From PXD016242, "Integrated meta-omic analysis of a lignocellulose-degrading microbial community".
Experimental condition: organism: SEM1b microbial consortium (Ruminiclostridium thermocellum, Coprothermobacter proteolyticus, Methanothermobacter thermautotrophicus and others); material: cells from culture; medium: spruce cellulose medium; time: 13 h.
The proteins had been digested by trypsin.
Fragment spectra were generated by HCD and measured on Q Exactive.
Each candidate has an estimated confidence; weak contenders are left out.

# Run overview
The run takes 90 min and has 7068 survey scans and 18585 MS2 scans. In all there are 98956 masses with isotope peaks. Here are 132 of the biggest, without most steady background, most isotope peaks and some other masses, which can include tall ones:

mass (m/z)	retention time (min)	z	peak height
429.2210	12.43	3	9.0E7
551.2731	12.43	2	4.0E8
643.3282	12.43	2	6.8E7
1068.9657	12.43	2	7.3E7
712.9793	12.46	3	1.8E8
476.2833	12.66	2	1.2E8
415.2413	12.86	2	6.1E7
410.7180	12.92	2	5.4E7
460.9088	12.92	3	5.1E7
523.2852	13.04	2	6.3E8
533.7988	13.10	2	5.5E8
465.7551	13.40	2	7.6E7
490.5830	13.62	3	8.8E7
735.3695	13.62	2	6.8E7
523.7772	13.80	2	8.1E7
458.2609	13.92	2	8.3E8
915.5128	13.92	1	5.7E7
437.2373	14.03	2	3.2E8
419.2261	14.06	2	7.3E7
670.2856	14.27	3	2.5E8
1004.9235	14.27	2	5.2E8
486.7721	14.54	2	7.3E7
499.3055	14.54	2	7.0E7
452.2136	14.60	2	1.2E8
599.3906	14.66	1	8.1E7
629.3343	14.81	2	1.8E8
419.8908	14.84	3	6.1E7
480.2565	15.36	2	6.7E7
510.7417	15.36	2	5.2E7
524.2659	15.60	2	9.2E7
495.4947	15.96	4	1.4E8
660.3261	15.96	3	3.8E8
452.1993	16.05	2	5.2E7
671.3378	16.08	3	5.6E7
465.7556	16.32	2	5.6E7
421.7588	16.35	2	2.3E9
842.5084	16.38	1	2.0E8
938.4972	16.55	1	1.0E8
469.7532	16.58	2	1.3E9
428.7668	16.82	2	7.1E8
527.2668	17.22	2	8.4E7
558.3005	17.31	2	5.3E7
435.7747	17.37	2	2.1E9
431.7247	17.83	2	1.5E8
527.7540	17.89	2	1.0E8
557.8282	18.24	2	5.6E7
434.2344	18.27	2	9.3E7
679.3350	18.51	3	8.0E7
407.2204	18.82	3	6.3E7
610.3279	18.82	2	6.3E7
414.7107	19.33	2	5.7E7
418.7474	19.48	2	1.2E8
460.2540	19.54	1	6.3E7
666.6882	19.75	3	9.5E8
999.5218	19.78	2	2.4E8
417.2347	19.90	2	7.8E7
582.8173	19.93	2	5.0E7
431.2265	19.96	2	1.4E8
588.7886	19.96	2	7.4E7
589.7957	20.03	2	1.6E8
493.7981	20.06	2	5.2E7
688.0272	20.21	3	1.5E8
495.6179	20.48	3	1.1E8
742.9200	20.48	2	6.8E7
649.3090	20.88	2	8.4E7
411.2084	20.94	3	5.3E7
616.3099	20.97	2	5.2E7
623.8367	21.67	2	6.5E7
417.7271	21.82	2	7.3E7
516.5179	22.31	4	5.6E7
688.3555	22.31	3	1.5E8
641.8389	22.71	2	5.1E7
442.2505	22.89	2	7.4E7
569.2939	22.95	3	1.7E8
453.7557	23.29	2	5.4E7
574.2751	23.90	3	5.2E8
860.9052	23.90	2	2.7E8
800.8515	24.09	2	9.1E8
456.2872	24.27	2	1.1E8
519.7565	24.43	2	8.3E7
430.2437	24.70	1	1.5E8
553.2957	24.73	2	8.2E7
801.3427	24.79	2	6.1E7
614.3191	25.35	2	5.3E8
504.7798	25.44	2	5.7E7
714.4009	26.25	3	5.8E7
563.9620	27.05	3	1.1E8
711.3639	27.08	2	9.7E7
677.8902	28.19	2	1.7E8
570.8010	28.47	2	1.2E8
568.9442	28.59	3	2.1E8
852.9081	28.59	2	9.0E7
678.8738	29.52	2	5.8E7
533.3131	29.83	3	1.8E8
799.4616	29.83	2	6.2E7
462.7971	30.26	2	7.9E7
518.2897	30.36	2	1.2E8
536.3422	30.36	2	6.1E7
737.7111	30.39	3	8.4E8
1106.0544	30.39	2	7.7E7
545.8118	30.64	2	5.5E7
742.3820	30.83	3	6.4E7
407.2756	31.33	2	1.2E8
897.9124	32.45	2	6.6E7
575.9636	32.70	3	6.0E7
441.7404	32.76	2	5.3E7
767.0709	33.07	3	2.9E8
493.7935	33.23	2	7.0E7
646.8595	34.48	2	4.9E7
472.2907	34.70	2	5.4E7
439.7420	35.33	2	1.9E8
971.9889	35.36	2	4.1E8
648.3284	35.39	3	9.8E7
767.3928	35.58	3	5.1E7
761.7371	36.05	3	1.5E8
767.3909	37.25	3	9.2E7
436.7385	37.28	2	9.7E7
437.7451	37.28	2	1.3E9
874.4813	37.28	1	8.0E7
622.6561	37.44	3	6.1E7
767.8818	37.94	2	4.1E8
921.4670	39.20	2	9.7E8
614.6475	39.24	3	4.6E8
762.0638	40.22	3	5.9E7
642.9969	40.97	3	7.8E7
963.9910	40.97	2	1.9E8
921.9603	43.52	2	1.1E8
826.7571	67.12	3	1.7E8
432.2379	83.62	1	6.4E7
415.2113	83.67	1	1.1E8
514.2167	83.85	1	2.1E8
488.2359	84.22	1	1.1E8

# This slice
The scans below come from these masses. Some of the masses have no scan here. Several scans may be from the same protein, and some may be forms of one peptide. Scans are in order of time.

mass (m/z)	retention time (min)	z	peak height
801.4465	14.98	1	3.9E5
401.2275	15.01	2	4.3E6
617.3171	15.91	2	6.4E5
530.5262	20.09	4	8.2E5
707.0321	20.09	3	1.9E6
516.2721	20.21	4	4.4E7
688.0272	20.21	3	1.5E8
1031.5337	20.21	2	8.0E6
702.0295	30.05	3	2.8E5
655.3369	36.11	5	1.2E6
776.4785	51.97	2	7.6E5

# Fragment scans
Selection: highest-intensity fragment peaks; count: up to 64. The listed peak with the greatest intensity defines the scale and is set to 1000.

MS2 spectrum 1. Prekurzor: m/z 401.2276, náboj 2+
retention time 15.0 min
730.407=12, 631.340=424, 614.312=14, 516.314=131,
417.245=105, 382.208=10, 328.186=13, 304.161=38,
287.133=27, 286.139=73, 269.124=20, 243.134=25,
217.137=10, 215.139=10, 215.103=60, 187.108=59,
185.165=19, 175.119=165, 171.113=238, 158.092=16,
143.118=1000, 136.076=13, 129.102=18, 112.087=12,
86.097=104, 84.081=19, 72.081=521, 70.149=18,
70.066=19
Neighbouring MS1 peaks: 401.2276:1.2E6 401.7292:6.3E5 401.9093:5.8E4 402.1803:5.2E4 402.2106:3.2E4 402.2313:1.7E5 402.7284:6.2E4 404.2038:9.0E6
Matched peaks: 175.119 -> y1; 304.161 -> y2; 417.245 -> y3; 516.314 -> y4; 631.340 -> y5; 730.407 -> y6; 171.113 -> b2; 286.139 -> b3; 158.092 -> y1-NH3; 287.133 -> y2-NH3; 614.312 -> y5-NH3; 143.118 -> a2; 187.108 -> internal-VD-CO; 215.103 -> internal-VD; 215.139 -> internal-LE-CO; 243.134 -> internal-LE; 328.186 -> internal-DVL; 72.081 -> imm V; 86.097 -> imm L/I; 112.087 -> imm R-NH3
Peptide: AVDVLER (confidence 99%)
Protein: Ribosome hibernation promoting factor (hpf, A0A1H2QHB4, Tepidimicrobium xylanilyticum)

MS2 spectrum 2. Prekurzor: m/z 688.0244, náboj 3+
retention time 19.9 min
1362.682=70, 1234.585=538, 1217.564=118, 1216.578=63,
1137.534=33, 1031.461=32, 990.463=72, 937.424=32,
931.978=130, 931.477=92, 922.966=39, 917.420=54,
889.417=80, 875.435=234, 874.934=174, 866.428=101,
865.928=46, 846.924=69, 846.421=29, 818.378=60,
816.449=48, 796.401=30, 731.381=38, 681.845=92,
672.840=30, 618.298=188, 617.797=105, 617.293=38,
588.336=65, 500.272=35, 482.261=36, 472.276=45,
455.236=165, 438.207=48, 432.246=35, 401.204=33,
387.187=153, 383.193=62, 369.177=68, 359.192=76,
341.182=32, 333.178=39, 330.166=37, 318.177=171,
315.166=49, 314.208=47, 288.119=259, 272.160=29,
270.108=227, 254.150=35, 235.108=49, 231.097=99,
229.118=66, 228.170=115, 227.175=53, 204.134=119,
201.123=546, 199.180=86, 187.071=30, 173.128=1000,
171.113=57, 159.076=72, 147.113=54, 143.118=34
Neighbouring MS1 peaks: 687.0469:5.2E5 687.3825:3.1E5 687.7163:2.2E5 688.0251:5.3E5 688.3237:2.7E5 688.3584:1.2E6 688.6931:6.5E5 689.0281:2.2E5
Matched peaks: 147.113 -> y1; 204.134 -> y2; 318.177 -> y3; 455.236 -> y4; 618.298 -> y5; 818.378 -> y7; 889.417 -> y8; 990.463 -> y9; 1137.534 -> y10; 1234.585 -> y11; 617.797 -> y11 2+; 1362.682 -> y12; 681.845 -> y12 2+; 731.381 -> y13 2+; 846.421 -> y15 2+; 874.934 -> y16 2+; 931.477 -> y17 2+; 201.123 -> b2; 314.208 -> b3; 472.276 -> b5; 438.207 -> y4-NH3; 1216.578 -> y11-H2O; 1217.564 -> y11-NH3; 672.840 -> y12-H2O 2+; 865.928 -> y16-H2O 2+; 866.428 -> y16-NH3 2+; 922.966 -> y17-NH3 2+; 173.128 -> a2; 143.118 -> internal-IG-CO; 159.076 -> internal-GT; 171.113 -> internal-IG; 199.180 -> internal-LI-CO; 227.175 -> internal-LI; 228.170 -> internal-VK; 229.118 -> internal-EV; 231.097 -> internal-TE; 235.108 -> internal-AY; 254.150 -> internal-IGT-H2O; 270.108 -> internal-GTE-H2O; 272.160 -> internal-IGT; 288.119 -> internal-GTE; 330.166 -> internal-TEV; 387.187 -> internal-GTEV; 401.204 -> internal-IGTE; 617.293 -> internal-PFTAEA; 875.435 -> y16 2+ isotope; 931.978 -> y17 2+ isotope
Peptide: SLIGTEVKPFTAEAYHNGK (confidence 99%)
Protein: Alkyl hydroperoxide reductase C (Cthe_1965, A3DGV4, Acetivibrio thermocellus)

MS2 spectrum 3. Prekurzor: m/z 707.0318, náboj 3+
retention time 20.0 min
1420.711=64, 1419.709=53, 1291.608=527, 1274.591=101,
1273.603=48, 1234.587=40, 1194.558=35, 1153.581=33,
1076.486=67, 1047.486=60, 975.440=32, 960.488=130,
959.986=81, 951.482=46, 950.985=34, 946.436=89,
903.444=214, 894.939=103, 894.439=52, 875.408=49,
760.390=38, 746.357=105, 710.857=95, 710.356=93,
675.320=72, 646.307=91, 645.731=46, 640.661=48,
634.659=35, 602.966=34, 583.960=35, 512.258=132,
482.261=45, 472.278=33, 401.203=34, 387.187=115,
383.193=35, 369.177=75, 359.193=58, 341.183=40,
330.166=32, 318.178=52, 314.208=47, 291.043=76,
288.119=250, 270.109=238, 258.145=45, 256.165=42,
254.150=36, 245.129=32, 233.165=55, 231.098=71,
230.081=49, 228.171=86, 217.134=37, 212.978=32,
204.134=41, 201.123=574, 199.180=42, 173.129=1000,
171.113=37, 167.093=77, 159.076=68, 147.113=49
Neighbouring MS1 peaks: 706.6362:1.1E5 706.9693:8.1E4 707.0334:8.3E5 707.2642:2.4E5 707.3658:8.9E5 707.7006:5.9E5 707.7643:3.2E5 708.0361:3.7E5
Compared with scan 2, this peptide measures about 57.02 Da heavier. Shared peaks include scan 2's b2, b3, b5, y1, y2 and y3. Moved by the same mass: that scan's y4 to 512.258, y5 to 675.320, y7 to 875.408, y8 to 946.436, y9 to 1047.486.
Matched peaks: 147.113 -> y1; 204.134 -> y2; 318.178 -> y3; 512.258 -> y4; 675.320 -> y5; 746.357 -> y6; 875.408 -> y7; 946.436 -> y8; 1047.486 -> y9; 1194.558 -> y10; 1291.608 -> y11; 646.307 -> y11 2+; 1419.709 -> y12; 710.356 -> y12 2+; 903.444 -> y16 2+; 959.986 -> y17 2+; 201.123 -> b2; 314.208 -> b3; 472.278 -> b5; 1273.603 -> y11-H2O; 1274.591 -> y11-NH3; 894.439 -> y16-H2O 2+; 894.939 -> y16-NH3 2+; 950.985 -> y17-H2O 2+; 951.482 -> y17-NH3 2+; 173.129 -> a2; 159.076 -> internal-GT; 171.113 -> internal-IG; 217.134 -> internal-PF-CO; 228.171 -> internal-VK; 231.098 -> internal-TE; 245.129 -> internal-PF; 270.109 -> internal-GTE-H2O; 288.119 -> internal-GTE; 330.166 -> internal-TEV; 387.187 -> internal-GTEV; 401.203 -> internal-IGTE; 710.857 -> y12 2+ isotope; 960.488 -> y17 2+ isotope; 1420.711 -> y12 isotope
Peptide: SLIGTEVKPFTAEAYH(cam)NGK (confidence 90%)
Protein: Alkyl hydroperoxide reductase C (Cthe_1965, A3DGV4, Acetivibrio thermocellus)

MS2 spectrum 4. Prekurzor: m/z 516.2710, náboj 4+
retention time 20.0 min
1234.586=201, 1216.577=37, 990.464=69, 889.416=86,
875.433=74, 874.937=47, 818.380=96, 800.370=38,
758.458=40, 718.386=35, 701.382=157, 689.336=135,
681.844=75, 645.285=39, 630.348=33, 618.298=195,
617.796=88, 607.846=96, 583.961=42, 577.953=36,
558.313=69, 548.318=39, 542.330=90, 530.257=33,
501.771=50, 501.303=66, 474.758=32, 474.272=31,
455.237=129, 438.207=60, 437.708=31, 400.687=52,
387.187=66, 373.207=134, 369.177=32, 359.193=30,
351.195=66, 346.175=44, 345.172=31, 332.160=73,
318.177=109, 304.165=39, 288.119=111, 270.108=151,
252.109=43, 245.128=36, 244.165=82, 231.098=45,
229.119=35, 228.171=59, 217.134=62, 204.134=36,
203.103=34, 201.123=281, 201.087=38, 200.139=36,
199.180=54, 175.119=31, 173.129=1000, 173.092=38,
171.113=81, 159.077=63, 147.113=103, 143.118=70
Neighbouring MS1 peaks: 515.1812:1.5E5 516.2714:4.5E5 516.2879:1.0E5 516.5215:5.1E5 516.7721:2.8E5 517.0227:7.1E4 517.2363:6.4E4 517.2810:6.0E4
Same neutral mass as scan 2, in a different charge state and at about the same time. Recurring here: scan 2's y5, y7, y8, y9, y11, y11 2+, y12 2+ and y16 2+.
Matched peaks: 147.113 -> y1; 204.134 -> y2; 318.177 -> y3; 455.237 -> y4; 618.298 -> y5; 689.336 -> y6; 345.172 -> y6 2+; 818.380 -> y7; 889.416 -> y8; 990.464 -> y9; 1234.586 -> y11; 617.796 -> y11 2+; 681.844 -> y12 2+; 874.937 -> y16 2+; 201.123 -> b2; 438.207 -> y4-NH3; 800.370 -> y7-H2O; 400.687 -> y7-H2O 2+; 1216.577 -> y11-H2O; 173.129 -> a2; 143.118 -> internal-IG-CO; 159.077 -> internal-GT; 171.113 -> internal-IG; 173.092 -> internal-TA; 201.087 -> internal-AE; 203.103 -> internal-TE-CO; 217.134 -> internal-PF-CO; 228.171 -> internal-VK; 229.119 -> internal-EV; 231.098 -> internal-TE; 245.128 -> internal-PF; 252.109 -> internal-HN; 270.108 -> internal-GTE-H2O; 288.119 -> internal-GTE; 346.175 -> internal-PFT; 387.187 -> internal-GTEV; 474.272 -> internal-KPFT; 875.433 -> y16 2+ isotope
Peptide: SLIGTEVKPFTAEAYHNGK (confidence 99%)
Protein: Alkyl hydroperoxide reductase C (Cthe_1965, A3DGV4, Acetivibrio thermocellus)

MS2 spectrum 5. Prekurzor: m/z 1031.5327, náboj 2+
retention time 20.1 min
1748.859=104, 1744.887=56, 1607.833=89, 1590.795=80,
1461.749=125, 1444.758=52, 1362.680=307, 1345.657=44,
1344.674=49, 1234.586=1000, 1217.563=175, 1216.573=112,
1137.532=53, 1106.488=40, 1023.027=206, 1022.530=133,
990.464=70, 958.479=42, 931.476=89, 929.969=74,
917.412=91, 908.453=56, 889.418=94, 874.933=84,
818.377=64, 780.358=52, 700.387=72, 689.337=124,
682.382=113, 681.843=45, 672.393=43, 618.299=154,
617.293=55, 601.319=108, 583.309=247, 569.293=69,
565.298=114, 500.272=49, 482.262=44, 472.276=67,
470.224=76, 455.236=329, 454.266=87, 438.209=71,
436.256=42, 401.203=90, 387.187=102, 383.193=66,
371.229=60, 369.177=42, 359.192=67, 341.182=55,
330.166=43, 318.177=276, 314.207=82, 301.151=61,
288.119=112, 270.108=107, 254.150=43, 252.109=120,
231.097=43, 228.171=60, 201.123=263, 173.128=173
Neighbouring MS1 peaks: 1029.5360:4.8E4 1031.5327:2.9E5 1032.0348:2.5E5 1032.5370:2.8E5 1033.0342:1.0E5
The same neutral mass as scan 2, in a different charge state and at about the same time. The peaks in common include that scan's y8, y9, y10, y11, y12, y12 2+, y16 2+ and y17 2+.
Matched peaks: 318.177 -> y3; 455.236 -> y4; 618.299 -> y5; 689.337 -> y6; 818.377 -> y7; 889.418 -> y8; 990.464 -> y9; 1137.532 -> y10; 1234.586 -> y11; 1362.680 -> y12; 681.843 -> y12 2+; 1461.749 -> y13; 1590.795 -> y14; 1748.859 -> y16; 874.933 -> y16 2+; 931.476 -> y17 2+; 201.123 -> b2; 314.207 -> b3; 371.229 -> b4; 472.276 -> b5; 601.319 -> b6; 700.387 -> b7; 1444.758 -> b14; 1607.833 -> b15; 1744.887 -> b16; 929.969 -> b17 2+; 958.479 -> b18 2+; 301.151 -> y3-NH3; 438.209 -> y4-NH3; 1216.573 -> y11-H2O; 1217.563 -> y11-NH3; 1344.674 -> y12-H2O; 1345.657 -> y12-NH3; 454.266 -> b5-H2O; 583.309 -> b6-H2O; 682.382 -> b7-H2O; 173.128 -> a2; 672.393 -> a7; 1022.530 -> p-H2O 2+; 1023.027 -> p-NH3 2+; 228.171 -> internal-VK; 231.097 -> internal-TE; 252.109 -> internal-HN; 270.108 -> internal-GTE-H2O; 288.119 -> internal-GTE; 330.166 -> internal-TEV; 387.187 -> internal-GTEV; 401.203 -> internal-IGTE; 617.293 -> internal-PFTAEA
Peptide: SLIGTEVKPFTAEAYHNGK (confidence 99%)
Protein: Alkyl hydroperoxide reductase C (Cthe_1965, A3DGV4, Acetivibrio thermocellus)

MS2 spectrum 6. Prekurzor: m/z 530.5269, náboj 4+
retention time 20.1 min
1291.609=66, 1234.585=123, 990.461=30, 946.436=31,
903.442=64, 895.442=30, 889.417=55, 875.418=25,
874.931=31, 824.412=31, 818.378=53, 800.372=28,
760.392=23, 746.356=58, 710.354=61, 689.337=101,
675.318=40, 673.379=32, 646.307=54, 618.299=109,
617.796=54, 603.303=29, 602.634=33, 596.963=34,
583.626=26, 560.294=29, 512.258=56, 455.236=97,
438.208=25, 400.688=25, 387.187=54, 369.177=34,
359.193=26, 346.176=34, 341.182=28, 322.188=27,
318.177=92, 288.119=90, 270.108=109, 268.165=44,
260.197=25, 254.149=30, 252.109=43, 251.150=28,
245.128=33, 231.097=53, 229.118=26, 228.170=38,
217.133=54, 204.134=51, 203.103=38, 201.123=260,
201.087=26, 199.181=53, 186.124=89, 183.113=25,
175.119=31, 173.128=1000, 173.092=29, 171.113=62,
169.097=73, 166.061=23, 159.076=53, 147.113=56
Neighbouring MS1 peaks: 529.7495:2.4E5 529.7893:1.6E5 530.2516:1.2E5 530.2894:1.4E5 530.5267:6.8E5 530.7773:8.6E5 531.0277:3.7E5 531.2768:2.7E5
The same neutral mass as scan 3, in a different charge state and at about the same time. A modification may sit on another residue here, which would move the fragments between the two sites. Shared peaks include that scan's b2, y1, y2, y3, y12 2+ and y16 2+.
Matched peaks: 147.113 -> y1; 204.134 -> y2; 318.177 -> y3; 455.236 -> y4; 618.299 -> y5; 689.337 -> y6; 818.378 -> y7; 889.417 -> y8; 990.461 -> y9; 1234.585 -> y11; 617.796 -> y11 2+; 710.354 -> y12 2+; 824.412 -> y14 2+; 874.931 -> y15 2+; 583.626 -> y15 3+; 903.442 -> y16 2+; 602.634 -> y16 3+; 201.123 -> b2; 186.124 -> y2-H2O; 438.208 -> y4-NH3; 800.372 -> y7-H2O; 400.688 -> y7-H2O 2+; 183.113 -> b2-H2O; 173.128 -> a2; 159.076 -> internal-GT; 171.113 -> internal-IG; 173.092 -> internal-TA; 201.087 -> internal-AE; 203.103 -> internal-TE-CO; 217.133 -> internal-PF-CO; 229.118 -> internal-EV; 231.097 -> internal-TE; 245.128 -> internal-PF; 252.109 -> internal-HN; 270.108 -> internal-GTE-H2O; 288.119 -> internal-GTE; 346.176 -> internal-PFT; 387.187 -> internal-GTEV
Peptide: SLIGTEVK(cam)PFTAEAYHNGK (confidence 75%) or none of these (confidence 25%)
Protein: Alkyl hydroperoxide reductase C (Cthe_1965, A3DGV4, Acetivibrio thermocellus), if the peptide is right

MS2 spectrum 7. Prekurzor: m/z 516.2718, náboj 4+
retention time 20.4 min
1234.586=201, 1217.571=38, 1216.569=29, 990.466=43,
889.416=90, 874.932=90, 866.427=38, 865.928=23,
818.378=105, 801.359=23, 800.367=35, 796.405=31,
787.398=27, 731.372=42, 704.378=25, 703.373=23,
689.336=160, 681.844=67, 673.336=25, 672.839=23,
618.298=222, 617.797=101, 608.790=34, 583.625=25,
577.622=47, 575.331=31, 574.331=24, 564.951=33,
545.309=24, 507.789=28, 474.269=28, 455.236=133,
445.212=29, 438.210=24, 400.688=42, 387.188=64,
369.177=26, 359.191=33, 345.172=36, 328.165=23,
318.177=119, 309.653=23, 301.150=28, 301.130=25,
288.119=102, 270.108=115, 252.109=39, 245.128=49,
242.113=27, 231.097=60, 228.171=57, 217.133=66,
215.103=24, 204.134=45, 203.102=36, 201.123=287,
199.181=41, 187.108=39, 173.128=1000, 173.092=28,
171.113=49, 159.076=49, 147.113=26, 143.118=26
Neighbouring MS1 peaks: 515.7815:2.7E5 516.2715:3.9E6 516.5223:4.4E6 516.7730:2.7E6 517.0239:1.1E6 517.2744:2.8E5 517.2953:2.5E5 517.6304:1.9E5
The same precursor as scan 4 and at about the same time. Recurring here: scan 4's y6 2+, y7, y8, y9, y11, y11 2+, y12 2+ and y16 2+.
Matched peaks: 147.113 -> y1; 204.134 -> y2; 318.177 -> y3; 455.236 -> y4; 618.298 -> y5; 309.653 -> y5 2+; 689.336 -> y6; 345.172 -> y6 2+; 818.378 -> y7; 889.416 -> y8; 445.212 -> y8 2+; 990.466 -> y9; 1234.586 -> y11; 617.797 -> y11 2+; 681.844 -> y12 2+; 731.372 -> y13 2+; 874.932 -> y16 2+; 583.625 -> y16 3+; 201.123 -> b2; 187.108 -> y2-NH3; 301.150 -> y3-NH3; 438.210 -> y4-NH3; 800.367 -> y7-H2O; 801.359 -> y7-NH3; 400.688 -> y7-H2O 2+; 1216.569 -> y11-H2O; 608.790 -> y11-H2O 2+; 672.839 -> y12-H2O 2+; 673.336 -> y12-NH3 2+; 865.928 -> y16-H2O 2+; 866.427 -> y16-NH3 2+; 173.128 -> a2; 143.118 -> internal-IG-CO; 159.076 -> internal-GT; 171.113 -> internal-IG; 173.092 -> internal-TA; 203.102 -> internal-TE-CO; 217.133 -> internal-PF-CO; 228.171 -> internal-VK; 231.097 -> internal-TE; 245.128 -> internal-PF; 252.109 -> internal-HN; 270.108 -> internal-GTE-H2O; 288.119 -> internal-GTE; 301.130 -> internal-YH; 387.188 -> internal-GTEV; 474.269 -> internal-KPFT; 1217.571 -> y11-H2O isotope
Peptide: SLIGTEVKPFTAEAYHNGK (confidence 99%)
Protein: Alkyl hydroperoxide reductase C (Cthe_1965, A3DGV4, Acetivibrio thermocellus)

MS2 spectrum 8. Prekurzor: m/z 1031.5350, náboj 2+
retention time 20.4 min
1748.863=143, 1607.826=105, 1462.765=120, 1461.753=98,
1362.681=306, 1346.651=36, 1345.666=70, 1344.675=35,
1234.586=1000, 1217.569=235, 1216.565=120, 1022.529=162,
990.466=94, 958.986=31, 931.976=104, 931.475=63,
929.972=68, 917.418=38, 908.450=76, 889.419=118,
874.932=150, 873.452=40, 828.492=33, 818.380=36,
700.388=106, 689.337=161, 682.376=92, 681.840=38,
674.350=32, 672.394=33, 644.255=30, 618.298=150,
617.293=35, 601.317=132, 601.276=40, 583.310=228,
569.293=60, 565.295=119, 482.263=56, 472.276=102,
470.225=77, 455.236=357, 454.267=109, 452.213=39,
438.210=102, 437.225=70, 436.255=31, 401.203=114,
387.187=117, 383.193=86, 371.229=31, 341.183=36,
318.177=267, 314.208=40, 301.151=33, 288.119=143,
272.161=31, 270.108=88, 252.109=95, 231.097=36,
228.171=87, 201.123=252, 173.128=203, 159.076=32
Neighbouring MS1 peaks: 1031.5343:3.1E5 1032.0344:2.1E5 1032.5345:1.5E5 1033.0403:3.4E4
The same neutral mass as scan 4, in a different charge state and at about the same time. Shared peaks include that scan's y5, y6, y7, y8, y9, y11, y12 2+ and y16 2+.
Matched peaks: 318.177 -> y3; 455.236 -> y4; 618.298 -> y5; 689.337 -> y6; 818.380 -> y7; 889.419 -> y8; 990.466 -> y9; 1234.586 -> y11; 1362.681 -> y12; 681.840 -> y12 2+; 1461.753 -> y13; 1748.863 -> y16; 874.932 -> y16 2+; 931.475 -> y17 2+; 201.123 -> b2; 314.208 -> b3; 371.229 -> b4; 472.276 -> b5; 601.317 -> b6; 700.388 -> b7; 1607.826 -> b15; 929.972 -> b17 2+; 301.151 -> y3-NH3; 437.225 -> y4-H2O; 438.210 -> y4-NH3; 601.276 -> y5-NH3; 1216.565 -> y11-H2O; 1217.569 -> y11-NH3; 1344.675 -> y12-H2O; 1345.666 -> y12-NH3; 454.267 -> b5-H2O; 583.310 -> b6-H2O; 682.376 -> b7-H2O; 173.128 -> a2; 672.394 -> a7; 1022.529 -> p-H2O 2+; 159.076 -> internal-GT; 228.171 -> internal-VK; 231.097 -> internal-TE; 252.109 -> internal-HN; 270.108 -> internal-GTE-H2O; 272.161 -> internal-IGT; 288.119 -> internal-GTE; 387.187 -> internal-GTEV; 401.203 -> internal-IGTE; 617.293 -> internal-PFTAEA; 931.976 -> y17 2+ isotope; 1462.765 -> y13 isotope
Peptide: SLIGTEVKPFTAEAYHNGK (confidence 99%)
Protein: Alkyl hydroperoxide reductase C (Cthe_1965, A3DGV4, Acetivibrio thermocellus)

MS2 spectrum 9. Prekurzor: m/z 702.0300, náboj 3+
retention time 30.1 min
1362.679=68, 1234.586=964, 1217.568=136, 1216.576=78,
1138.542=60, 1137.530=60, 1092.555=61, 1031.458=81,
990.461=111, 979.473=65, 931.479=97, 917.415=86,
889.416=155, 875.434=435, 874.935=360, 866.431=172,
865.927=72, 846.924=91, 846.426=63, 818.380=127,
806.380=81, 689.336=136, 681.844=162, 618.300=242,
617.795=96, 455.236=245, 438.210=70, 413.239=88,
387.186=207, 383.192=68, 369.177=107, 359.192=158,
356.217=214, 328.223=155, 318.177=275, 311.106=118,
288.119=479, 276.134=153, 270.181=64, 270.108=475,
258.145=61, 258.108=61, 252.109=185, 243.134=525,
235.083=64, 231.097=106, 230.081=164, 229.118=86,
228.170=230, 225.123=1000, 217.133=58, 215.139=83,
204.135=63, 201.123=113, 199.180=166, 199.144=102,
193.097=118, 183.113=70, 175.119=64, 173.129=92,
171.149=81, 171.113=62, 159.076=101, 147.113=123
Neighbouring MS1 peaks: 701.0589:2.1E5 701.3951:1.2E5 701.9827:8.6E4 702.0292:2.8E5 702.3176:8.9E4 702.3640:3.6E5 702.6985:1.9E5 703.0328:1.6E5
Against scan 3, the neutral mass is about 15.01 Da lighter. Recurring here: that scan's y1, y2 and y3.
Matched peaks: 147.113 -> y1; 204.135 -> y2; 318.177 -> y3; 455.236 -> y4; 618.300 -> y5; 689.336 -> y6; 818.380 -> y7; 889.416 -> y8; 990.461 -> y9; 1137.530 -> y10; 1234.586 -> y11; 617.795 -> y11 2+; 1362.679 -> y12; 681.844 -> y12 2+; 846.426 -> y15 2+; 874.935 -> y16 2+; 931.479 -> y17 2+; 243.134 -> b2; 356.217 -> b3; 413.239 -> b4; 438.210 -> y4-NH3; 1216.576 -> y11-H2O; 1217.568 -> y11-NH3; 865.927 -> y16-H2O 2+; 225.123 -> b2-H2O; 215.139 -> a2; 328.223 -> a3; 159.076 -> internal-GT; 171.113 -> internal-IG; 201.123 -> internal-EV-CO; 228.170 -> internal-VK; 229.118 -> internal-EV; 231.097 -> internal-TE; 252.109 -> internal-HN; 270.108 -> internal-GTE-H2O; 288.119 -> internal-GTE; 387.186 -> internal-GTEV; 846.924 -> y15 2+ isotope; 875.434 -> y16 2+ isotope; 1138.542 -> y10 isotope
Peptide: (ac)-SLIGTEVKPFTAEAYHNGK (confidence 99%)
Protein: Alkyl hydroperoxide reductase C (Cthe_1965, A3DGV4, Acetivibrio thermocellus)

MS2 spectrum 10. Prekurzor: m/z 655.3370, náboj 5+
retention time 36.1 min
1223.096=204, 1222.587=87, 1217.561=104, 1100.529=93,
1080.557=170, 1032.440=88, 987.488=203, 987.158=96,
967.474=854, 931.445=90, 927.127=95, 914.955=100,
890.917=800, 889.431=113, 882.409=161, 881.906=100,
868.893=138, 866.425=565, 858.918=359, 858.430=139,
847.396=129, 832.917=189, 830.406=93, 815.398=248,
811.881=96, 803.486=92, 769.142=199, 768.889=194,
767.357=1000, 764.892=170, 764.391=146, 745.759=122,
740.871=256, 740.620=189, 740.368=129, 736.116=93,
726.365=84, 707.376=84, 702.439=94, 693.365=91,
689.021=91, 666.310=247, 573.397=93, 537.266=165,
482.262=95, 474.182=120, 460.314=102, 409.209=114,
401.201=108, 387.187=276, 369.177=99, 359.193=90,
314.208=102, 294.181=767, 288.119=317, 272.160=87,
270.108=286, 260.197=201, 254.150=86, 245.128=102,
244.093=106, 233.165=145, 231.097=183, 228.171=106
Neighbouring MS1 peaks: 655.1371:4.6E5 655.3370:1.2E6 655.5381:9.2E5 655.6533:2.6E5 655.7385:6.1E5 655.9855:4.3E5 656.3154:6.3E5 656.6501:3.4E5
Matched peaks: 294.181 -> y2; 409.209 -> y3; 537.266 -> y4; 666.310 -> y5; 767.357 -> y6; 866.425 -> y7; 967.474 -> y8; 1080.557 -> y9; 764.391 -> y13 2+; 832.917 -> y14 2+; 1100.529 -> y19 2+; 1222.587 -> y21 2+; 815.398 -> y21 3+; 314.208 -> b3; 254.150 -> internal-IGT-H2O; 270.108 -> internal-GTE-H2O; 272.160 -> internal-IGT; 288.119 -> internal-GTE; 387.187 -> internal-GTEV; 401.201 -> internal-IGTE; 474.182 -> internal-TEQD; 764.892 -> y13 2+ isotope; 1223.096 -> y21 2+ isotope
Peptide: SLIGTEVKPFTAEAYHN(deam)GKFITVTEQDFK at M+1 (confidence 90%)
Protein: Alkyl hydroperoxide reductase C (Cthe_1965, A3DGV4, Acetivibrio thermocellus)

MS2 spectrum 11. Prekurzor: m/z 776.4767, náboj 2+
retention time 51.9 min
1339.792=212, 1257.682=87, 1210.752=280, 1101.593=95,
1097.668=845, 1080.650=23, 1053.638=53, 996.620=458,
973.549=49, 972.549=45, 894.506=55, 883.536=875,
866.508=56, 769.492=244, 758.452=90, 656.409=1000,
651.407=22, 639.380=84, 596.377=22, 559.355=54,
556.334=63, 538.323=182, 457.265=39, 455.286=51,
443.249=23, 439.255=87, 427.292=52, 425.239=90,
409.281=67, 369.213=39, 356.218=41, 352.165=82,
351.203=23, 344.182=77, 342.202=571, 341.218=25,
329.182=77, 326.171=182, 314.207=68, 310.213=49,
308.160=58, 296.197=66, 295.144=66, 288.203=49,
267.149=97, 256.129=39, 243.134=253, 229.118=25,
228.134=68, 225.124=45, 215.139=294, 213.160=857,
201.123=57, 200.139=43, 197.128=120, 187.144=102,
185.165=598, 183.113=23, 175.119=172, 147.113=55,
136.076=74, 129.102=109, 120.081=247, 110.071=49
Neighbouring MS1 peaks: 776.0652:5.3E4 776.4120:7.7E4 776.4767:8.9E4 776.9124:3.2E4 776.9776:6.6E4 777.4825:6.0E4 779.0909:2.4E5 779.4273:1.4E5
Matched peaks: 175.119 -> y1; 288.203 -> y2; 559.355 -> y5; 656.409 -> y6; 769.492 -> y7; 883.536 -> y8; 996.620 -> y9; 1097.668 -> y10; 356.218 -> b3; 455.286 -> b4; 556.334 -> b5; 639.380 -> y6-NH3; 866.508 -> y8-NH3; 1080.650 -> y10-NH3; 538.323 -> b5-H2O; 651.407 -> b6-H2O; 427.292 -> a4; 183.113 -> internal-VT-H2O; 187.144 -> internal-TI-CO; 197.128 -> internal-TI-H2O; 200.139 -> internal-IN-CO; 201.123 -> internal-VT; 215.139 -> internal-TI; 225.124 -> internal-LE-H2O; 228.134 -> internal-IN; 229.118 -> internal-EV; 243.134 -> internal-LE; 256.129 -> internal-PGT; 296.197 -> internal-VTI-H2O; 314.207 -> internal-VTI; 329.182 -> internal-TIN; 341.218 -> internal-INL; 342.202 -> internal-LEV; 369.213 -> internal-LPGT; 443.249 -> internal-LEVT
Peptide: ILEVTINLPGTILR (confidence 95%)
Protein: Ribosome hibernation promoting factor (hpf, A0A1H2QHB4, Tepidimicrobium xylanilyticum)

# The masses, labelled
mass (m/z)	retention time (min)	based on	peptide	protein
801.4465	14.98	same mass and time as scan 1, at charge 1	AVDVLER	hpf
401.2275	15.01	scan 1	AVDVLER	hpf
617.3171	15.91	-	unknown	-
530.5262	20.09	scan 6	SLIGTEVK(cam)PFTAEAYHNGK (uncertain)	Alkyl hydroperoxide reductase C (A3DGV4), if the peptide is right
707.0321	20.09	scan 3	SLIGTEVKPFTAEAYH(cam)NGK	Alkyl hydroperoxide reductase C (A3DGV4)
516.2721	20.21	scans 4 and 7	SLIGTEVKPFTAEAYHNGK	Alkyl hydroperoxide reductase C (A3DGV4)
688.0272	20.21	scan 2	SLIGTEVKPFTAEAYHNGK	Alkyl hydroperoxide reductase C (A3DGV4)
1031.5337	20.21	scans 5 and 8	SLIGTEVKPFTAEAYHNGK	Alkyl hydroperoxide reductase C (A3DGV4)
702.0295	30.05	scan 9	(ac)-SLIGTEVKPFTAEAYHNGK	Alkyl hydroperoxide reductase C (A3DGV4)
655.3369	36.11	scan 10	SLIGTEVKPFTAEAYHN(deam)GKFITVTEQDFK at M+1	Alkyl hydroperoxide reductase C (A3DGV4)
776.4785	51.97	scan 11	ILEVTINLPGTILR	hpf

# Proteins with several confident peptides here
- Scans 1 and 11: 2 peptides of Ribosome hibernation promoting factor (hpf, A0A1H2QHB4, Tepidimicrobium xylanilyticum). These scans cover residues 49-62 and 77-83 of its 178 residues.
- Scans 2, 3, 4, 5, 7, 8, 9 and 10: 2 peptides of Alkyl hydroperoxide reductase C (Cthe_1965, A3DGV4, Acetivibrio thermocellus). These scans cover residues 2-30 of its 187 residues. Scan 6 may belong here too.